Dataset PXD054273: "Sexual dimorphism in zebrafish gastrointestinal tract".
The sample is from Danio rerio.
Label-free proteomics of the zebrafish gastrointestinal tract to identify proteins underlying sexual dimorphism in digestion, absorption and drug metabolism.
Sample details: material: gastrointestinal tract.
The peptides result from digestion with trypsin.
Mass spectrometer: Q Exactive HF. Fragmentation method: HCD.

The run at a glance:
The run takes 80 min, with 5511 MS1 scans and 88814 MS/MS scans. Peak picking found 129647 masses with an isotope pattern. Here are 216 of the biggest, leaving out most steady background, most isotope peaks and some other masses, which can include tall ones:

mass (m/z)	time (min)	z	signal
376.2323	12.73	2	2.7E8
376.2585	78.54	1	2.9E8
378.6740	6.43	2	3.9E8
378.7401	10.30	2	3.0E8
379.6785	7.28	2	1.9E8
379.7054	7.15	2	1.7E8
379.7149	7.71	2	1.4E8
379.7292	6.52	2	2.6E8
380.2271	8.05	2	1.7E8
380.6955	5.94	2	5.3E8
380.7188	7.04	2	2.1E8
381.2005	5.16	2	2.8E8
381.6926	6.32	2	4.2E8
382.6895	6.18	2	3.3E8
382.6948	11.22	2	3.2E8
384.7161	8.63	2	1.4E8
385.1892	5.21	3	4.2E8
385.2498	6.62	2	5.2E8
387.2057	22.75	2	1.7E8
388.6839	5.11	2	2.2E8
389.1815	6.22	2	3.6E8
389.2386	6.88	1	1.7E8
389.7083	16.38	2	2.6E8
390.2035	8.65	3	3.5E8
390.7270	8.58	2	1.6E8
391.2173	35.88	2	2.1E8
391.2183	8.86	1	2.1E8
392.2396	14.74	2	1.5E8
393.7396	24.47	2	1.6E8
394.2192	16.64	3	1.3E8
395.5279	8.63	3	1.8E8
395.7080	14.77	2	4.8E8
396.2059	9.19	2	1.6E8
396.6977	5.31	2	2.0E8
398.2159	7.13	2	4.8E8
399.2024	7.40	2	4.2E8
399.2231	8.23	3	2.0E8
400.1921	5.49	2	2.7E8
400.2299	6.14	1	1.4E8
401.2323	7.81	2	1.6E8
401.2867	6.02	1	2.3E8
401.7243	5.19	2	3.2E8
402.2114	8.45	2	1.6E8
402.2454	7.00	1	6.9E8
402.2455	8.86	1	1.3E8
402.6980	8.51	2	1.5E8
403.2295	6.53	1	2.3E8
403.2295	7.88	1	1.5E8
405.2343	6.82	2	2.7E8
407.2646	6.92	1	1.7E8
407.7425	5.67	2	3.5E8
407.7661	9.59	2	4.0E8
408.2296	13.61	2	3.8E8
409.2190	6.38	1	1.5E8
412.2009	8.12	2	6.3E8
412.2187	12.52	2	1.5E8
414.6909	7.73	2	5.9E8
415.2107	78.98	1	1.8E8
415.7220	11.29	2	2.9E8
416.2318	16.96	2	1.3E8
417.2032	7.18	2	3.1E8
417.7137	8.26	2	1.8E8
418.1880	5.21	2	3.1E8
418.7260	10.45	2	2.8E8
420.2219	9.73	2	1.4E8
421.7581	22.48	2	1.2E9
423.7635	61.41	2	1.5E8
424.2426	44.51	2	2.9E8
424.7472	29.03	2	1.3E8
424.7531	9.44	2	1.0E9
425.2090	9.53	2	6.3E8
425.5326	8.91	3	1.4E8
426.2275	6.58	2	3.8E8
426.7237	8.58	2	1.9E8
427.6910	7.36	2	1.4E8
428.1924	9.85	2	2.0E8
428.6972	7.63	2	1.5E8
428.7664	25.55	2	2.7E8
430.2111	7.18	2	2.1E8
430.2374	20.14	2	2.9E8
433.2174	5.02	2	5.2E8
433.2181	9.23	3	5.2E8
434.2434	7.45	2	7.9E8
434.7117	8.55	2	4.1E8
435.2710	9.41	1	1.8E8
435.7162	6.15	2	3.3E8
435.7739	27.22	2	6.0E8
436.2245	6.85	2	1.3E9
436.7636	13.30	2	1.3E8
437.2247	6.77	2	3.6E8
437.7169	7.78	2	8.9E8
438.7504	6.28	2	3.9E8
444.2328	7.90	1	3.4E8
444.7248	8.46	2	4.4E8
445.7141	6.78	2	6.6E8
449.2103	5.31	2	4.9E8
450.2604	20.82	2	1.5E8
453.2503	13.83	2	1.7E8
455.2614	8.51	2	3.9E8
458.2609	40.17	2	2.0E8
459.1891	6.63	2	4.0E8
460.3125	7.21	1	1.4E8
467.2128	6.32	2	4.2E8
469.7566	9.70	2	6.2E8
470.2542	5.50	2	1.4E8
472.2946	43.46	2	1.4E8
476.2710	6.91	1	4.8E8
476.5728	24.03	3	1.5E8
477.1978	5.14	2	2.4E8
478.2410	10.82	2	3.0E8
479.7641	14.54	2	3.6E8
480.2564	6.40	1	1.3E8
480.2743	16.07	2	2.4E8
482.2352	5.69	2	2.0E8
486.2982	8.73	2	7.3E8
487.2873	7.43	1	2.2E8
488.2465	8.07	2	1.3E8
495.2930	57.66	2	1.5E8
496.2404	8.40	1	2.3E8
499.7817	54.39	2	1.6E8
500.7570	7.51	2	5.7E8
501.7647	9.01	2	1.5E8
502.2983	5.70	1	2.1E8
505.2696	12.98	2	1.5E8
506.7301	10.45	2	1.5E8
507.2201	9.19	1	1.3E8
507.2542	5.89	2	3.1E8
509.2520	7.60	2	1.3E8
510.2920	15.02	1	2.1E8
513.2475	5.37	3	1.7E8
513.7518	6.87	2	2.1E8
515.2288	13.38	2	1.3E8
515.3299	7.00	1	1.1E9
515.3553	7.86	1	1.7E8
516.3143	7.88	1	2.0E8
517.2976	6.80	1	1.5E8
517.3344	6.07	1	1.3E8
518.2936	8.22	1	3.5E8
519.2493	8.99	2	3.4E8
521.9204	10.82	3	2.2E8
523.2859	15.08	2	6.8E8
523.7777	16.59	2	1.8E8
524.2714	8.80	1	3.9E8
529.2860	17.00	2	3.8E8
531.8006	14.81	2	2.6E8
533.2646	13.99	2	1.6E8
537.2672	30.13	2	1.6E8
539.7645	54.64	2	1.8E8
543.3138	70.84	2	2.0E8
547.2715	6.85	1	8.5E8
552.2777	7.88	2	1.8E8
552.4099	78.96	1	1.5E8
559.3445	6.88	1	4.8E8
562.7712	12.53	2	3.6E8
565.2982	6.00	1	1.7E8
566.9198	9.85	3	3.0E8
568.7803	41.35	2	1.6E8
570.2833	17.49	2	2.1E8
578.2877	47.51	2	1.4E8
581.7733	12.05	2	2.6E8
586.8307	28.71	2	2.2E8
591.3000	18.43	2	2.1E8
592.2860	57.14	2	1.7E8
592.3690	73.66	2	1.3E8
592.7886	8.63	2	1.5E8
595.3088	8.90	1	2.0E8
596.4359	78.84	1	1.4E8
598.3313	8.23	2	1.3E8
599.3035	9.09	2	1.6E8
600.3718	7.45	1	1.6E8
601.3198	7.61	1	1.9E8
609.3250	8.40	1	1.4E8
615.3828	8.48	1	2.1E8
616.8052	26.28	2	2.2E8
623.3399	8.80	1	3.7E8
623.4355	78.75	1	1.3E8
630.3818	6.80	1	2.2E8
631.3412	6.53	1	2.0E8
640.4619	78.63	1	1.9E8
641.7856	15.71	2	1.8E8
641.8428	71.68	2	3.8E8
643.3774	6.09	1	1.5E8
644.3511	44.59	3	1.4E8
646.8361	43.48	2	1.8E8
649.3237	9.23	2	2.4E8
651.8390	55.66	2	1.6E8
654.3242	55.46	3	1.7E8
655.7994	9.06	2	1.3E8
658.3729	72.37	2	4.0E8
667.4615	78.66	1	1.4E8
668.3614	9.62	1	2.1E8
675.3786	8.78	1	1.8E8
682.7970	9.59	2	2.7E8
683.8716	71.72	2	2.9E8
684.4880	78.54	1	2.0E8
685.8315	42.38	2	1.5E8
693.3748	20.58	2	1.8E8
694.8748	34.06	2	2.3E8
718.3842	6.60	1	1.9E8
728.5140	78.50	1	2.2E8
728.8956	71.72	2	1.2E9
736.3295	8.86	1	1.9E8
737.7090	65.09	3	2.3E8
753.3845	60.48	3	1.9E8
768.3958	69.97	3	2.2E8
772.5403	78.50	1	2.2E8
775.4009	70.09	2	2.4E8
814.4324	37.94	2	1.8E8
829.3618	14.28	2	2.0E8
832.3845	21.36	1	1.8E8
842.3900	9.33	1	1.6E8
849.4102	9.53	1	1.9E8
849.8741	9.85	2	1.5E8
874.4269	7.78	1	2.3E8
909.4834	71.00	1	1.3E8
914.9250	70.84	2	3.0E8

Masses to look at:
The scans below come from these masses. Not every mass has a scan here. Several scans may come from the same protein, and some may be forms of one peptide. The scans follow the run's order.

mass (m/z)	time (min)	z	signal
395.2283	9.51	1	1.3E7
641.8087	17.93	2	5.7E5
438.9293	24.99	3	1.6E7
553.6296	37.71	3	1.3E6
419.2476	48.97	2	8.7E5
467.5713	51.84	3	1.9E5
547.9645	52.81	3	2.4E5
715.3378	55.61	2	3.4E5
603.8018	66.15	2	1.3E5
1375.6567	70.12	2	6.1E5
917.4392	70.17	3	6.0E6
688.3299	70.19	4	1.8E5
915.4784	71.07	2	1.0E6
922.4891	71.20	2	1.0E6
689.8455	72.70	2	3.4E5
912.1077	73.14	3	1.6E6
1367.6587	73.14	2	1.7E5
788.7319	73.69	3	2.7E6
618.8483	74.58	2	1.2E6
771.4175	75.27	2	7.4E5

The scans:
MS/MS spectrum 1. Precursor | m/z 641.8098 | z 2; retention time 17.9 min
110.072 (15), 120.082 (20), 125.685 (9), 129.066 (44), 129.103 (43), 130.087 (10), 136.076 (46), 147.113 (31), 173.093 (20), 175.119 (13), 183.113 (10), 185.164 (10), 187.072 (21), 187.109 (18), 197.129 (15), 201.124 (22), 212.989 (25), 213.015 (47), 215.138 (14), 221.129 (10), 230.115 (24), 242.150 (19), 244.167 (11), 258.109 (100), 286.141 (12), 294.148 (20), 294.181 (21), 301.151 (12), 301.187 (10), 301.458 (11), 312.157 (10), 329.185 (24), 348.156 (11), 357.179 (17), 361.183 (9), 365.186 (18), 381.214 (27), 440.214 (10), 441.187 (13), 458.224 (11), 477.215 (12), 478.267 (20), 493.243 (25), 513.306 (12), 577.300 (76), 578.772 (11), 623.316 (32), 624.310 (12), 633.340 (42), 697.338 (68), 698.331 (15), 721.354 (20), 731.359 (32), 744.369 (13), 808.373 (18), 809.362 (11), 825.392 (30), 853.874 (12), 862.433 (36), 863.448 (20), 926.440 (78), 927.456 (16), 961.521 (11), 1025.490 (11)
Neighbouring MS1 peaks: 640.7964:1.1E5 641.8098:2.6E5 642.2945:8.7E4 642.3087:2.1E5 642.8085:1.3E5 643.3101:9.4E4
Interpretation: AGEVTQGFGAAM[+15.9949]K [secure, 99%]
Peak labels: 147.113 y1, 294.148 y2, 365.186 y3, 493.243 y5, 697.338 y7, 825.392 y8, 926.440 y9, 129.066 b2, 258.109 b3, 357.179 b4, 458.224 b5, 129.103 y1-18, 130.087 y1-17, 301.187 y3-64, 348.156 y3-17, 633.340 y7-64, 808.373 y8-17, 440.214 b5-18, 230.115 a3, 329.185 a4, 286.141 GEV internal, 120.082 Imm-F

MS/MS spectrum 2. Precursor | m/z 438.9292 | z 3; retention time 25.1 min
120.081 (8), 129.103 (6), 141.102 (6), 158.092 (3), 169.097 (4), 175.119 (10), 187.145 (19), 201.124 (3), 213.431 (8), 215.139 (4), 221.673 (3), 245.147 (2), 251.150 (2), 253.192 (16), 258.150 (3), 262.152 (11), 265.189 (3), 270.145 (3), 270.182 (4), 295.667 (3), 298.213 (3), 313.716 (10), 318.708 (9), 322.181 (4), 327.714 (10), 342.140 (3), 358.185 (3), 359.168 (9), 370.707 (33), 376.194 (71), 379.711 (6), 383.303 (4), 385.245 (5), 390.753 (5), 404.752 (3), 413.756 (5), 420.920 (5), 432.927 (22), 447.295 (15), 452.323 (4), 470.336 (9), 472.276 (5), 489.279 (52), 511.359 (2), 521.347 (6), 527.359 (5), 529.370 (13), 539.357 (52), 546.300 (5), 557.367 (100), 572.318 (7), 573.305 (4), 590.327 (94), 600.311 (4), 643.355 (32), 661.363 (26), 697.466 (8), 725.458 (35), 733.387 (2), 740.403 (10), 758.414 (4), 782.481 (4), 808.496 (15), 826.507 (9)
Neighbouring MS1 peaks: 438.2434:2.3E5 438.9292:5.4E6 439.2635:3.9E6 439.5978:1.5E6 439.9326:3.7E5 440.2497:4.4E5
Interpretation: LGKIIAETLNSR [uncertain, 55%] or LGKIIEATLNSR [outside chance, 35%]
The peaks leave doubt about the order of one residue pair.
Peak labels under the best match: 175.119 y1, 262.152 y2, 376.194 y3, 489.279 y4, 590.327 y5, 295.667 y5(2+), 725.458 b7, 826.507 b8, 413.756 b8(2+), 158.092 y1-17, 358.185 y3-18, 359.168 y3-17, 572.318 y5-18, 573.305 y5-17, 141.102 b3-18(2+), 808.496 b8-18, 404.752 b8-18(2+), 697.466 a7, 432.927 p-18(3+), 187.145 TL-28 internal, 215.139 TL internal, 298.213 IIA internal

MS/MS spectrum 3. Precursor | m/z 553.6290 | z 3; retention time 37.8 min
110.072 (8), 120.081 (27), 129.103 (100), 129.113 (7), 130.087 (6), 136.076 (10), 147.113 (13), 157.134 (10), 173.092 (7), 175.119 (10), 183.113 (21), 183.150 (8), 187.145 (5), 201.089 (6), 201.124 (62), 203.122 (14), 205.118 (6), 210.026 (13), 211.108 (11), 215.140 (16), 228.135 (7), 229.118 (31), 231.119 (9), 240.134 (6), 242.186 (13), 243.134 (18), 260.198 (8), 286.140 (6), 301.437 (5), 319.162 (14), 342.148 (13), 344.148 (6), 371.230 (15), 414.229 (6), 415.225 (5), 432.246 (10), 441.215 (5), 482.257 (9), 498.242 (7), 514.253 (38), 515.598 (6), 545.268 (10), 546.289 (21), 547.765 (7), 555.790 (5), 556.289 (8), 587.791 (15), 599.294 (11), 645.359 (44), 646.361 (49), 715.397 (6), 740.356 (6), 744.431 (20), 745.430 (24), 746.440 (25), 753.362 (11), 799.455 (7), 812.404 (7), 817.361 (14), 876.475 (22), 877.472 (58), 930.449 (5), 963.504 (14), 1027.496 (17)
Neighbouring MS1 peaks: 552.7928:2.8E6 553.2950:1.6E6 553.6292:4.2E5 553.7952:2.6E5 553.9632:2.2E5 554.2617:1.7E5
Interpretation: LKEIFPIAM[+15.9949]THADR isolated at M+1 [secure, 99%]
Peak labels: 175.119 y1, 498.242 y4, 599.294 y5, 817.361 y7, 930.449 y8, 1027.496 y9, 514.253 y9(2+), 587.791 y10(2+), 515.598 y13(3+), 242.186 b2, 371.230 b3, 753.362 y7-64, 963.504 y9-64, 482.257 y9-64(2+), 555.790 y10-64(2+), 110.072 Imm-H, 120.081 Imm-F, 129.113 Imm-R, 556.289 y10-64(2+) isotope

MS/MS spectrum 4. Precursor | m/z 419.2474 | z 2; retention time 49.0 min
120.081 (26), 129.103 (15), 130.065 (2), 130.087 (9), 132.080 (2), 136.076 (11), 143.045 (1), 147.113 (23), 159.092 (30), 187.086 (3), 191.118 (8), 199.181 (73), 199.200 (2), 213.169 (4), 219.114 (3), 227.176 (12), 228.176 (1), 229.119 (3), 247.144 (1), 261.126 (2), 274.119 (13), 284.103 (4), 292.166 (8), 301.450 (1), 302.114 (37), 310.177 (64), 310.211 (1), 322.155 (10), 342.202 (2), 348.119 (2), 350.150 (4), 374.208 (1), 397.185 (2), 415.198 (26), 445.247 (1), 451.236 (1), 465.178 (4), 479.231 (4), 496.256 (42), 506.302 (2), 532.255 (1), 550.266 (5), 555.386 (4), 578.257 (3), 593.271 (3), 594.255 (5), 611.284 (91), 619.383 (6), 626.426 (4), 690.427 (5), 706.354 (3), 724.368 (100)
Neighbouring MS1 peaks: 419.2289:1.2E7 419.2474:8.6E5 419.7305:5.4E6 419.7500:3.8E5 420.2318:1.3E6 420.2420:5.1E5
Interpretation: FALM[+15.9949]IVK [probable, 90%]
Peak labels: 147.113 y1, 506.302 y4, 619.383 y5, 690.427 y6, 219.114 b2, 479.231 b4, 129.103 y1-18, 130.087 y1-17, 555.386 y5-64, 626.426 y6-64, 191.118 a2, 451.236 a4, 120.081 Imm-F

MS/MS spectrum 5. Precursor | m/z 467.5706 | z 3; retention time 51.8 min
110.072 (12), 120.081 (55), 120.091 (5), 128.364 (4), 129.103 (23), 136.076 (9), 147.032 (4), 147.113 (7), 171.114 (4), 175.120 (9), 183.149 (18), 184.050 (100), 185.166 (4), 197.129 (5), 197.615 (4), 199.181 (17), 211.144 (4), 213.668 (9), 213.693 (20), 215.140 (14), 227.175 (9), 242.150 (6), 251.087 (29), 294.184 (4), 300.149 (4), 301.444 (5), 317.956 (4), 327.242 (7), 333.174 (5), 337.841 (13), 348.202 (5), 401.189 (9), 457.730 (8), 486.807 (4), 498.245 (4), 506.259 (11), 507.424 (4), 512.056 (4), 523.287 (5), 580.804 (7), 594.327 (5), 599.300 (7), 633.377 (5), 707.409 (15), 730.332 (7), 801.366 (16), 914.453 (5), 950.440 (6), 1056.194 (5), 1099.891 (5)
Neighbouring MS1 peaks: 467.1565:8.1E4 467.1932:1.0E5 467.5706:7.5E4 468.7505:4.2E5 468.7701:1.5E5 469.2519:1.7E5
Interpretation: EIFPIAMTHADR [secure, 99%]
Peak labels: 175.120 y1, 498.245 y4, 599.300 y5, 300.149 y5(2+), 730.332 y6, 801.366 y7, 401.189 y7(2+), 914.453 y8, 457.730 y8(2+), 506.259 y9(2+), 337.841 y9(3+), 215.140 a2, 110.072 Imm-H, 120.081 Imm-F

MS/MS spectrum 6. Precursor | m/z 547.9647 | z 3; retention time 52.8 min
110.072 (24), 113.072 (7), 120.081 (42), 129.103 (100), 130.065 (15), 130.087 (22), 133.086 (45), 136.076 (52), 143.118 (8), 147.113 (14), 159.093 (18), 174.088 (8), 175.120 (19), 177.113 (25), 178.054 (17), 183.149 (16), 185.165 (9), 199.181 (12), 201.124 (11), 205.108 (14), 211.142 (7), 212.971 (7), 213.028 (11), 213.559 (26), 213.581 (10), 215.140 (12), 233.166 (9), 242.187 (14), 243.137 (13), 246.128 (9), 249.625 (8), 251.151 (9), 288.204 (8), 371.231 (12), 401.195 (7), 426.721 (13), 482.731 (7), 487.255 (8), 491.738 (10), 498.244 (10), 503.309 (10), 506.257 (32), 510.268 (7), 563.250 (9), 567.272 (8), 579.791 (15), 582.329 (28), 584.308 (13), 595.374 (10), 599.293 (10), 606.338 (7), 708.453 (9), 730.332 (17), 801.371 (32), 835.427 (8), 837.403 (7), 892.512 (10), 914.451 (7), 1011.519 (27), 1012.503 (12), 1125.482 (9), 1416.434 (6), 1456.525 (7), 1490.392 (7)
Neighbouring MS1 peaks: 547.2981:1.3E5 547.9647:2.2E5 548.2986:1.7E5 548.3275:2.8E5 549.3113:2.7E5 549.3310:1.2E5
Compared with scan 5, the neutral mass is about 241.18 Da heavier. Shared peaks include that scan's y1, y4, y5, y6, y7, y7(2+), y8 and y9(2+).
Interpretation: LKEIFPIAMTHADR [secure, 99%]
Peak labels: 175.120 y1, 498.244 y4, 249.625 y4(2+), 599.293 y5, 730.332 y6, 801.371 y7, 401.195 y7(2+), 914.451 y8, 1011.519 y9, 506.257 y9(2+), 579.791 y10(2+), 510.268 y13(3+), 242.187 b2, 371.231 b3, 177.113 b3-18(2+), 487.255 EIFP internal, 110.072 Imm-H, 120.081 Imm-F

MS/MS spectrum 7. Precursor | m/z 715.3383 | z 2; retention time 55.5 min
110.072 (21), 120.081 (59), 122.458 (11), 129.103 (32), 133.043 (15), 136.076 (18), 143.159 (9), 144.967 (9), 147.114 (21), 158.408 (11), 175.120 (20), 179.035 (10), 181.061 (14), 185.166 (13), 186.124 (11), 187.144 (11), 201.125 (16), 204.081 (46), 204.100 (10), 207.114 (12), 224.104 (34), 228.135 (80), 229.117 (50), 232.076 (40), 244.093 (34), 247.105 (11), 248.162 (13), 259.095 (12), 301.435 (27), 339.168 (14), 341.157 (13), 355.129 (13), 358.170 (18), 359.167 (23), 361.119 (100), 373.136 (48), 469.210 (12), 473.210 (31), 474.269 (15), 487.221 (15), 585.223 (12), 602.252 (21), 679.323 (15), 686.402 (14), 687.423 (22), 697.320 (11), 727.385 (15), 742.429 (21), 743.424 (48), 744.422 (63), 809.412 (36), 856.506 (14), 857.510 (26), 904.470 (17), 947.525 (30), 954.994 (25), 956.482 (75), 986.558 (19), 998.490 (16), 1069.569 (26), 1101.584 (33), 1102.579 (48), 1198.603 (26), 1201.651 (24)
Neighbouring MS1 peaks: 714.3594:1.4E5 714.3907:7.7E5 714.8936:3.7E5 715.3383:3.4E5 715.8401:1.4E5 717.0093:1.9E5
Interpretation: C[+57.0215]AEIFTTMEVTK [secure, 99%]
Peak labels: 147.114 y1, 248.162 y2, 809.412 y7, 956.482 y8, 1069.569 y9, 1198.603 y10, 232.076 b2, 361.119 b3, 129.103 y1-18, 133.043 a1, 204.081 a2, 120.081 Imm-F

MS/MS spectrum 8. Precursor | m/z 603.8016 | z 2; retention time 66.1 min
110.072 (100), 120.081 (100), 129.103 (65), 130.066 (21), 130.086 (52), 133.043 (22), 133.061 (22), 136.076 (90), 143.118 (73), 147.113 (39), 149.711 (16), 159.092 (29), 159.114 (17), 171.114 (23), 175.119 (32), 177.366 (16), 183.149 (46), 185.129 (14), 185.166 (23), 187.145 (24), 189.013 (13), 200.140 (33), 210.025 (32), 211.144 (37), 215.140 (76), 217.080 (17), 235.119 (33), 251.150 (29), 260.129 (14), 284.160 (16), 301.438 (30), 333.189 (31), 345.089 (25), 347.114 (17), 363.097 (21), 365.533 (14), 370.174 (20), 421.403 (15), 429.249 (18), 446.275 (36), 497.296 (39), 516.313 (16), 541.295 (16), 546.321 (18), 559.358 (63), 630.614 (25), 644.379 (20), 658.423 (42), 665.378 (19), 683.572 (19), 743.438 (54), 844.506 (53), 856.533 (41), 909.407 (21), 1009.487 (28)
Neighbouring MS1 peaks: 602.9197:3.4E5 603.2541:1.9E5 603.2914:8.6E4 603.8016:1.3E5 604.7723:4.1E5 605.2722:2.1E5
Interpretation: DSC[+57.0215]WVLLGTR [secure, 99%]
Peak labels: 175.119 y1, 333.189 y3, 446.275 y4, 559.358 y5, 658.423 y6, 844.506 y7, 363.097 b3, 429.249 y4-17, 345.089 b3-18, 133.043 Imm-C(cam), 159.092 Imm-W

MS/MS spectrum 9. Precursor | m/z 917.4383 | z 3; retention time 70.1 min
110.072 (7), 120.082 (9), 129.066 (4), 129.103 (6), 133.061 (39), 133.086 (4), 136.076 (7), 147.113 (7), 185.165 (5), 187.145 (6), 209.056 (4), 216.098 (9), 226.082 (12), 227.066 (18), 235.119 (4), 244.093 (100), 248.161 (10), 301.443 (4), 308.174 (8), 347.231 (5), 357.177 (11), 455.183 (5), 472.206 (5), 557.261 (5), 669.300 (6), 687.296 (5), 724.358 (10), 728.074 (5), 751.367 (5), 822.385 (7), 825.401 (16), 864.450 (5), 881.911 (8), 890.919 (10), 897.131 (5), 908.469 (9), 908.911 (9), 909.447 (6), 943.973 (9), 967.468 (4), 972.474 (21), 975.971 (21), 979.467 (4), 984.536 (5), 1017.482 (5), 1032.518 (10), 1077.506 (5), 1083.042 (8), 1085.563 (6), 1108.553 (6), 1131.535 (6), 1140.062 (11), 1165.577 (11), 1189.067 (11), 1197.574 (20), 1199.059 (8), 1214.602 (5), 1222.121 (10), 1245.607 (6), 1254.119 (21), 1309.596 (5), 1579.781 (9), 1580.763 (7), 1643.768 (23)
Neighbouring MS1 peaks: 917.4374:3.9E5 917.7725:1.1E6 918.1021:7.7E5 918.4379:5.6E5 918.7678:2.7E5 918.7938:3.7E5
Interpretation: DQLDNTIGIHPTC[+57.0215]AEIFTTM[+15.9949]EVTK [secure, 99%]
Peak labels: 147.113 y1, 248.161 y2, 347.231 y3, 724.358 y6, 825.401 y7, 972.474 y8, 1085.563 y9, 1214.602 y10, 1643.768 y14, 822.385 y14(2+), 890.919 y15(2+), 975.971 y17(2+), 1032.518 y18(2+), 1083.042 y19(2+), 1140.062 y20(2+), 1197.574 y21(2+), 1254.119 y22(2+), 244.093 b2, 357.177 b3, 472.206 b4, 687.296 b6, 129.103 y1-18, 1579.781 y14-64, 881.911 y15-18(2+), 943.973 y17-64(2+), 967.468 y17-17(2+), 1131.535 y20-17(2+), 1165.577 y21-64(2+), 1189.067 y21-17(2+), 1222.121 y22-64(2+), 1245.607 y22-17(2+), 226.082 b2-18, 227.066 b2-17, 455.183 b4-17, 216.098 a2, 235.119 HP internal, 308.174 GIH internal, 110.072 Imm-H, 120.082 Imm-F

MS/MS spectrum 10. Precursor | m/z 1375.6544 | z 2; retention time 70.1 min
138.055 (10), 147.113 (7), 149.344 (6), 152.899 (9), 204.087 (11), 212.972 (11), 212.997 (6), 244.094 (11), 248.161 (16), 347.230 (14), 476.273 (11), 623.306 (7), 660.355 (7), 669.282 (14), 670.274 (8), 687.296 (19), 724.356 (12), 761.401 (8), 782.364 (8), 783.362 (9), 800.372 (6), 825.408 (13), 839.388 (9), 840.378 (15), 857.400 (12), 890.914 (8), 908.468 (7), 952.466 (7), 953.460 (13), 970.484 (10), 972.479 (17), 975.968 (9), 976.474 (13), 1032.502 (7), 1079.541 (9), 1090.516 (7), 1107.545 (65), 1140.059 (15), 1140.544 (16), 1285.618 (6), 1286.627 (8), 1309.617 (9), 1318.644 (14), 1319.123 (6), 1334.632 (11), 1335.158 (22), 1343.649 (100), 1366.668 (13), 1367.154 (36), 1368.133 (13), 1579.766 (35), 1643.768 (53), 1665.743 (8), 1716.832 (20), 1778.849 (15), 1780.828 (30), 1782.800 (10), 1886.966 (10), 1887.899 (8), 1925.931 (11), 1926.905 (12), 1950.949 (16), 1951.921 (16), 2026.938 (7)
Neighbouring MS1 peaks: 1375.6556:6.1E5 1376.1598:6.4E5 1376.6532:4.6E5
Same neutral mass as scan 9, in a different charge state and at about the same time. The peaks in common include that scan's y6, y7, y8, y14, y15(2+), y17(2+), y18(2+) and y20(2+).
Interpretation: DQLDNTIGIHPTC[+57.0215]AEIFTTM[+15.9949]EVTK [secure, 99%]
Peak labels: 147.113 y1, 248.161 y2, 347.230 y3, 476.273 y4, 623.306 y5, 724.356 y6, 825.408 y7, 972.479 y8, 1285.618 y11, 1643.768 y14, 1780.828 y15, 890.914 y15(2+), 1950.949 y17, 975.968 y17(2+), 1032.502 y18(2+), 1140.059 y20(2+), 244.094 b2, 687.296 b6, 800.372 b7, 857.400 b8, 970.484 b9, 1107.545 b10, 1665.743 b15, 1778.849 b16, 1925.931 b17, 2026.938 b18, 660.355 y6-64, 761.401 y7-64, 908.468 y8-64, 1579.766 y14-64, 1716.832 y15-64, 1309.617 y23-17(2+), 669.282 b6-18, 670.274 b6-17, 782.364 b7-18, 783.362 b7-17, 839.388 b8-18, 840.378 b8-17, 952.466 b9-18, 953.460 b9-17, 1090.516 b10-17, 1343.649 p-64(2+), 1366.668 p-18(2+), 1367.154 p-17(2+), 976.474 y17(2+) isotope, 1286.627 y11 isotope

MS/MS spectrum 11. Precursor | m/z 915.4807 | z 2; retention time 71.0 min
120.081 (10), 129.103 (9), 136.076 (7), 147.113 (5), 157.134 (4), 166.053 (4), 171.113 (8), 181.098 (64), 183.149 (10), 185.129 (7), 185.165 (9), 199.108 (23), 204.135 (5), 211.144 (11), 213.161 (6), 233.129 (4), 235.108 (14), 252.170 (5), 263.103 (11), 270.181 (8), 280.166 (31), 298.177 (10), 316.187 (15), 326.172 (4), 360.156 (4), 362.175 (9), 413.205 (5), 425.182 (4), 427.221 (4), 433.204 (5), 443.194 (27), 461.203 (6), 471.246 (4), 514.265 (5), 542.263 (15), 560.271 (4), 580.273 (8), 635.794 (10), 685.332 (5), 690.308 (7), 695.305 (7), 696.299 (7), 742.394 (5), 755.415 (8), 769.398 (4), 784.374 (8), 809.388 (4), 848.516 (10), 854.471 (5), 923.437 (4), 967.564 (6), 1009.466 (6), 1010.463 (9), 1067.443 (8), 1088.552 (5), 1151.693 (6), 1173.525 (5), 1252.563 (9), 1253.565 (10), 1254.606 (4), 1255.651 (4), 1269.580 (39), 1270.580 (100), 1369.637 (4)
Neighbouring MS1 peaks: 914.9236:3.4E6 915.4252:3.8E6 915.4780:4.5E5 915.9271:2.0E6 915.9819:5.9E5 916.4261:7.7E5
Interpretation: LVEEIDKNFPLDTPIS [outside chance, 25%]
Peak labels: 316.187 y3, 742.394 y7, 809.388 y14(2+), 213.161 b2, 471.246 b4, 1088.552 b9, 298.177 y3-18, 185.165 a2, 120.081 Imm-F

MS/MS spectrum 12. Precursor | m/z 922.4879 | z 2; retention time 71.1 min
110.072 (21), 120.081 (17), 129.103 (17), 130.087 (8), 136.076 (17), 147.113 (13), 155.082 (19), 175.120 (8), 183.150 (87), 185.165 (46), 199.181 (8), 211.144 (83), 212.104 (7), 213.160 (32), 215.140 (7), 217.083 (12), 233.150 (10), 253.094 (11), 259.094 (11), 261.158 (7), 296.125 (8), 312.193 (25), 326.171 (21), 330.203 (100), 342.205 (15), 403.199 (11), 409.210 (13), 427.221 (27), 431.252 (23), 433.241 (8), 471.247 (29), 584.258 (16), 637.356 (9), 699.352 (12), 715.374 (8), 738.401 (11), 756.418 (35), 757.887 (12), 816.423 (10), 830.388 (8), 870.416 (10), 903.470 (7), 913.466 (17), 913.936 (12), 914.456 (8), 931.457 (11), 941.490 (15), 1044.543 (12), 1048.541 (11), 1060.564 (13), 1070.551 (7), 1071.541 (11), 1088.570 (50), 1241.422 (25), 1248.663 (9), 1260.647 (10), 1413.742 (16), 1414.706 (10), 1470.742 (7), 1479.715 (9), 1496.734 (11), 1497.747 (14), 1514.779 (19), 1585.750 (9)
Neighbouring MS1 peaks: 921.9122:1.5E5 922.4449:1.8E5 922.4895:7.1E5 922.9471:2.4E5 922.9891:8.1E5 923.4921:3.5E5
Interpretation: LVEEIDKNFPLDTPIT [secure, 99%]
Peak labels: 233.150 y2, 330.203 y3, 431.252 y4, 756.418 y7, 903.470 y8, 1260.647 y11, 816.423 y14(2+), 213.160 b2, 342.205 b3, 471.247 b4, 699.352 b6, 941.490 b8, 1088.570 b9, 1413.742 b12, 1514.779 b13, 757.887 b13(2+), 215.140 y2-18, 312.193 y3-18, 738.401 y7-18, 1070.551 b9-18, 1071.541 b9-17, 1497.747 b13-17, 185.165 a2, 183.150 PL-28 internal, 211.144 PL internal, 217.083 DT internal, 259.094 EE internal, 326.171 PLD internal, 427.221 PLDT internal, 637.356 PLDTPI internal, 120.081 Imm-F

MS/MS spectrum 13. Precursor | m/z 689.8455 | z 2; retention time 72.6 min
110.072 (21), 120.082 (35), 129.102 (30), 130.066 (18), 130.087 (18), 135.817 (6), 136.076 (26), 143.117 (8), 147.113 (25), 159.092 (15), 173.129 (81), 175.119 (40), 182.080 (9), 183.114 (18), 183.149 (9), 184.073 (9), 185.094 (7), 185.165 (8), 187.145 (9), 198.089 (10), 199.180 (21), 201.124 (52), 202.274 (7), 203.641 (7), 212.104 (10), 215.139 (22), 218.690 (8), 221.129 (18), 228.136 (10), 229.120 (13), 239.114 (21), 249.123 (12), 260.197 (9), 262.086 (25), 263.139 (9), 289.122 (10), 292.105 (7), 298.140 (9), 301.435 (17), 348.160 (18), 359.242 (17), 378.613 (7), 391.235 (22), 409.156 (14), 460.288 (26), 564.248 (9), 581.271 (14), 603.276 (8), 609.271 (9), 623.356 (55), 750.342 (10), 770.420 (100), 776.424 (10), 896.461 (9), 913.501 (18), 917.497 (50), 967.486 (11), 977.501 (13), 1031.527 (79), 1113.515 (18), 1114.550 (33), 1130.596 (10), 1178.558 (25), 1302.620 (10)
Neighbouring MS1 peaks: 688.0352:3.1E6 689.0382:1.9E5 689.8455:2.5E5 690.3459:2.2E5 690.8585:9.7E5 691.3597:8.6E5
Interpretation: SIM[+15.9949]NFFYTALR [secure, 99%]
Peak labels: 175.119 y1, 359.242 y3, 460.288 y4, 623.356 y5, 770.420 y6, 917.497 y7, 1031.527 y8, 1178.558 y9, 201.124 b2, 348.160 b3, 609.271 b5, 581.271 y9-17(2+), 183.114 b2-18, 173.129 a2, 262.086 M[+15.9949]N internal, 409.156 M[+15.9949]NF internal, 120.082 Imm-F, 136.076 Imm-Y

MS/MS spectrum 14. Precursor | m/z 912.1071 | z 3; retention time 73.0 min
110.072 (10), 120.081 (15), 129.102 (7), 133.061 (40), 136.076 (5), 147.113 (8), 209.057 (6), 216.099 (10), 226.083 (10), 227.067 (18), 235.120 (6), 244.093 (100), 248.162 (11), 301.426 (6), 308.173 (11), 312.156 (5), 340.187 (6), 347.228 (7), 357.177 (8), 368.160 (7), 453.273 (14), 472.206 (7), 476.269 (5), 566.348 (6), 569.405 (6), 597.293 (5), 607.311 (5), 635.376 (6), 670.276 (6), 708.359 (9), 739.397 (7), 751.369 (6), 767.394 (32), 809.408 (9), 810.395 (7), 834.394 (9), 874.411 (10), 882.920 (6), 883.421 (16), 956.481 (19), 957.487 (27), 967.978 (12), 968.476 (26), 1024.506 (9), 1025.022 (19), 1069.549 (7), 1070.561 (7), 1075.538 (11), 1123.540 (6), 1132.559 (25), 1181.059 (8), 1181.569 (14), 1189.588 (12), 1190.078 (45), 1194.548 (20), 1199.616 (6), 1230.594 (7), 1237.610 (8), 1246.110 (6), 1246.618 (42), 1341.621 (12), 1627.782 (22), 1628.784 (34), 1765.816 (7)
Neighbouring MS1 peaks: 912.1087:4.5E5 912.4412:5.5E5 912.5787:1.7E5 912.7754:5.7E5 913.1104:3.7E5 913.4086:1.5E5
Compared with scan 9, the neutral mass is about 15.99 Da lighter. Recurring here: scan 9's b2, b3, b4, y1, y2 and y3. Shifted by that mass: that scan's y6 to 708.359, y7 to 809.408, y8 to 956.481, y9 to 1069.549, y14 to 1627.782.
Interpretation: DQLDNTIGIHPTC[+57.0215]AEIFTTMEVTK [secure, 99%]
Peak labels: 147.113 y1, 248.162 y2, 347.228 y3, 476.269 y4, 607.311 y5, 708.359 y6, 809.408 y7, 956.481 y8, 1069.549 y9, 1627.782 y14, 882.920 y15(2+), 967.978 y17(2+), 1024.506 y18(2+), 1189.588 y21(2+), 1246.110 y22(2+), 244.093 b2, 357.177 b3, 472.206 b4, 1194.548 b21(2+), 129.102 y1-18, 1181.569 y10-17, 874.411 y15-17(2+), 1123.540 y20-17(2+), 1181.059 y21-17(2+), 1237.610 y22-17(2+), 226.083 b2-18, 227.067 b2-17, 670.276 b6-17, 216.099 a2, 235.120 HP internal, 308.173 GIH internal, 110.072 Imm-H, 120.081 Imm-F, 968.476 y17(2+) isotope, 1070.561 y9 isotope, 1628.784 y14 isotope

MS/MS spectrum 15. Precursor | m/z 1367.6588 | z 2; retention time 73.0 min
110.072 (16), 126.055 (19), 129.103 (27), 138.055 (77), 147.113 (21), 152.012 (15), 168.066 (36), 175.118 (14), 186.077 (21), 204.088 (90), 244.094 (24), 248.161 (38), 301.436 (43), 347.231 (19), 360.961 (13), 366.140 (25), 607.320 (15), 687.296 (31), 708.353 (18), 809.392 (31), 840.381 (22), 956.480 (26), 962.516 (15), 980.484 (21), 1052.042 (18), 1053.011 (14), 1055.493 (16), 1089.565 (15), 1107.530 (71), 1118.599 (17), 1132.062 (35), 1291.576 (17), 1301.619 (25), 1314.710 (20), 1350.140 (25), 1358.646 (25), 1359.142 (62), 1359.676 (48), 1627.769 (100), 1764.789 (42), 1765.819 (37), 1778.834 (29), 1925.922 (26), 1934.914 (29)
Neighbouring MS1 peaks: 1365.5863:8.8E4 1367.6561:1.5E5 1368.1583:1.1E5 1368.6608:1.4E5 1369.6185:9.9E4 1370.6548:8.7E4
The same neutral mass as scan 14, at another charge and at about the same time. Recurring here: scan 14's y1, y2, y3, y5, y6, y7, y8 and y14.
Interpretation: DQLDNTIGIHPTC[+57.0215]AEIFTTMEVTK [secure, 99%]
Peak labels: 147.113 y1, 248.161 y2, 347.231 y3, 607.320 y5, 708.353 y6, 809.392 y7, 956.480 y8, 1627.769 y14, 1934.914 y17, 1132.062 y20(2+), 244.094 b2, 687.296 b6, 1107.530 b10, 1778.834 b16, 1925.922 b17, 129.103 y1-18, 1301.619 y23-17(2+), 840.381 b8-17, 1055.493 b19-18(2+), 1358.646 p-18(2+), 1359.142 p-17(2+), 110.072 Imm-H

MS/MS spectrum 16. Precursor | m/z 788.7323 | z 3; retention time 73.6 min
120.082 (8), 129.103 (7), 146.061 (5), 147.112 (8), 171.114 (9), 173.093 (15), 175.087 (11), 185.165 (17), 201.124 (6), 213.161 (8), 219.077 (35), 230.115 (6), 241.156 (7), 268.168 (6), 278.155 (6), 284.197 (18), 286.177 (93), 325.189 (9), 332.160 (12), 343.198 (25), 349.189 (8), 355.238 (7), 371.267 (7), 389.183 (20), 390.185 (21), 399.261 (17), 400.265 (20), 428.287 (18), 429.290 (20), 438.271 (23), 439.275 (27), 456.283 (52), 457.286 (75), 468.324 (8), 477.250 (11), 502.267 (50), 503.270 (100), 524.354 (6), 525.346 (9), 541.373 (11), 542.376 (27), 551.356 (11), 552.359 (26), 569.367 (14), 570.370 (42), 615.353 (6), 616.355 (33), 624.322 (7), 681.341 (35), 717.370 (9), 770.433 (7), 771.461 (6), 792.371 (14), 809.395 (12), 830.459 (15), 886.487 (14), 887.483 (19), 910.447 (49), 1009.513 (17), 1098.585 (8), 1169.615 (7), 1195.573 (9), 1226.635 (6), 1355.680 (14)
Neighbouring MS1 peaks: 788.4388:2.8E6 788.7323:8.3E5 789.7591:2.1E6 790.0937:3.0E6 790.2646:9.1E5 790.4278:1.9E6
Interpretation: VIGFHYLGPNAGEVTQGFGAAMK [secure, 99%]
Peak labels: 147.112 y1, 278.155 y2, 349.189 y3, 477.250 y5, 624.322 y6, 681.341 y7, 809.395 y8, 910.447 y9, 1009.513 y10, 1195.573 y12, 213.161 b2, 717.370 b6, 830.459 b7, 887.483 b8, 1098.585 b10, 1169.615 b11, 1226.635 b12, 1355.680 b13, 129.103 y1-18, 332.160 y3-17, 792.371 y8-17, 185.165 a2, 268.168 LGP internal, 120.082 Imm-F

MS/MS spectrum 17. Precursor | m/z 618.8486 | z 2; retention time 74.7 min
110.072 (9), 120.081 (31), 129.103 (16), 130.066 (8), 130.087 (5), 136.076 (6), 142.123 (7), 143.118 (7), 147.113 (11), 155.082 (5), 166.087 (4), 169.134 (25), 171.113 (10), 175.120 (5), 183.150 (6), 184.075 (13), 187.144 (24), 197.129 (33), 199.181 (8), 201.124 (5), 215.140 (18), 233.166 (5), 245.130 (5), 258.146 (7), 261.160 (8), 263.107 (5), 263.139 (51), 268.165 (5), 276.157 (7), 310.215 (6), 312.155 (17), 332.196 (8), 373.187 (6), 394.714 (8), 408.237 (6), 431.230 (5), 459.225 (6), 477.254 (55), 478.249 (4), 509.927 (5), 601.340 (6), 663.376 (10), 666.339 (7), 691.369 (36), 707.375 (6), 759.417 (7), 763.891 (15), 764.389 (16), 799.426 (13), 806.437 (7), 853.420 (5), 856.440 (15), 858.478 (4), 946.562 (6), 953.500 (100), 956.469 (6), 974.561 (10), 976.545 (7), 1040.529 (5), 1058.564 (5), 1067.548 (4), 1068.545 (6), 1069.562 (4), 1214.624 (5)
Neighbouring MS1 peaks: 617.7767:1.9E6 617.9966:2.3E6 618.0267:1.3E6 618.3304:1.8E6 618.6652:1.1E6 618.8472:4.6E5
Interpretation: LGIPGPRPWPF [secure, 99%]
Peak labels: 166.087 y1, 263.139 y2, 799.426 y6, 856.440 y7, 953.500 y8, 477.254 y8(2+), 171.113 b2, 974.561 b9, 245.130 y2-18, 143.118 a2, 946.562 a9, 268.165 GIP internal, 408.237 PGPR internal, 691.369 PGPRPW internal, 120.081 Imm-F

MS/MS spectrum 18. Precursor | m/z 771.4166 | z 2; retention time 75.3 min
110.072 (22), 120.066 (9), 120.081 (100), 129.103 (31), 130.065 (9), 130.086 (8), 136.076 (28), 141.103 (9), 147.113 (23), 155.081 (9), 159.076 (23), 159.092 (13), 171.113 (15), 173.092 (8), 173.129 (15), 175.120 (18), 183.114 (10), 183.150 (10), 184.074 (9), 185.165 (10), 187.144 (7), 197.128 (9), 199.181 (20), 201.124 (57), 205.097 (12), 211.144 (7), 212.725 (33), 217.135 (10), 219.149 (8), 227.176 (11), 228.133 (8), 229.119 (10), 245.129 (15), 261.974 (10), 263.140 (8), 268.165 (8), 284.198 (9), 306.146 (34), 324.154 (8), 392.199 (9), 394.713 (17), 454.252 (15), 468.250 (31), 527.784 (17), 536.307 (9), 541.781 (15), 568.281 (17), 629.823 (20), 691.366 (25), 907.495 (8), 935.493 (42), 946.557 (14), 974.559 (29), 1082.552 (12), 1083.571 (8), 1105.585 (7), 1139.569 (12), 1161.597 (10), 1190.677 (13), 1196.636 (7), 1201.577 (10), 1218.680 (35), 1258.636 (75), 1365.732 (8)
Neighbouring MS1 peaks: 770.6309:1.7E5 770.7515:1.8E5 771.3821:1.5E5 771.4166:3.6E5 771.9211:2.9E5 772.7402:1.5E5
Compared with scan 17, the neutral mass is about 305.14 Da heavier. Recurring here: that scan's b2 and b9. Shifted by that mass, divided by the ion's charge: that scan's y2 to 568.281 (y5 here), y7 to 1161.597 (y10 here), y8 to 1258.636 (y11 here), y8(2+) to 629.823 (y11(2+) here).
Interpretation: LGIPGPRPWPFFGT [secure, 99%]
Peak labels: 120.066 y1, 324.154 y3, 568.281 y5, 1161.597 y10, 1258.636 y11, 629.823 y11(2+), 171.113 b2, 284.198 b3, 974.559 b9, 536.307 b10(2+), 1218.680 b11, 159.076 y2-18, 306.146 y3-18, 946.557 a9, 1190.677 a11, 268.165 GIP internal, 392.199 PFF internal, 691.366 PGPRPW internal, 120.081 Imm-F, 159.092 Imm-W

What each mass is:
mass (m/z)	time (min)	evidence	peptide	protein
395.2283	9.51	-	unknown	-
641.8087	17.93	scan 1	AGEVTQGFGAAM[+15.9949]K	txnrd3
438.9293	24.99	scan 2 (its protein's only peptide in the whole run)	LGKIIAETLNSR (uncertain)	f9b, if the peptide is right (rests on one peptide)
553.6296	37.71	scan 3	LKEIFPIAM[+15.9949]THADR isolated at M+1	cyp3c3
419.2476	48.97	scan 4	FALM[+15.9949]IVK	cyp3c3
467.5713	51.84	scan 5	EIFPIAMTHADR	cyp3c3
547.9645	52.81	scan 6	LKEIFPIAMTHADR	cyp3c3
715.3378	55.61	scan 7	C[+57.0215]AEIFTTMEVTK	txnrd3
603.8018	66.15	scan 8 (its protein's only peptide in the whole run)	DSC[+57.0215]WVLLGTR	fa2h (rests on one peptide)
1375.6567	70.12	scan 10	DQLDNTIGIHPTC[+57.0215]AEIFTTM[+15.9949]EVTK	txnrd3
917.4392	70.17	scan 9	DQLDNTIGIHPTC[+57.0215]AEIFTTM[+15.9949]EVTK	txnrd3
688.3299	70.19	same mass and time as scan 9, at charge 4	DQLDNTIGIHPTC[+57.0215]AEIFTTM[+15.9949]EVTK	txnrd3
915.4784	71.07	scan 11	LVEEIDKNFPLDTPIS (only a guess)	cyp3c3, if the peptide is right
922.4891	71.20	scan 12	LVEEIDKNFPLDTPIT	a variant or close relative of cyp3c3
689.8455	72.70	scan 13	SIM[+15.9949]NFFYTALR	cyp3c3
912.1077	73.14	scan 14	DQLDNTIGIHPTC[+57.0215]AEIFTTMEVTK	txnrd3
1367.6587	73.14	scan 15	DQLDNTIGIHPTC[+57.0215]AEIFTTMEVTK	txnrd3
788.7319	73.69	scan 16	VIGFHYLGPNAGEVTQGFGAAMK	txnrd3
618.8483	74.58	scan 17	LGIPGPRPWPF	cyp3c3
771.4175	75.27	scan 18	LGIPGPRPWPFFGT	cyp3c3

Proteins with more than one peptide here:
- Scans 1, 7, 9, 10, 14, 15 and 16: 4 peptides of thioredoxin-disulfide reductase (NADPH) (txnrd3, A0A8M1PCD1). These scans cover residues 538-560 and 566-589 of its 602 residues.
- Scans 3, 4, 5, 6, 12, 13, 17 and 18: 7 peptides of Cytochrome P450 3C3 isoform X1 (cyp3c3, A0AC58IPP3) or of its close relatives. Scan 11 may belong here too.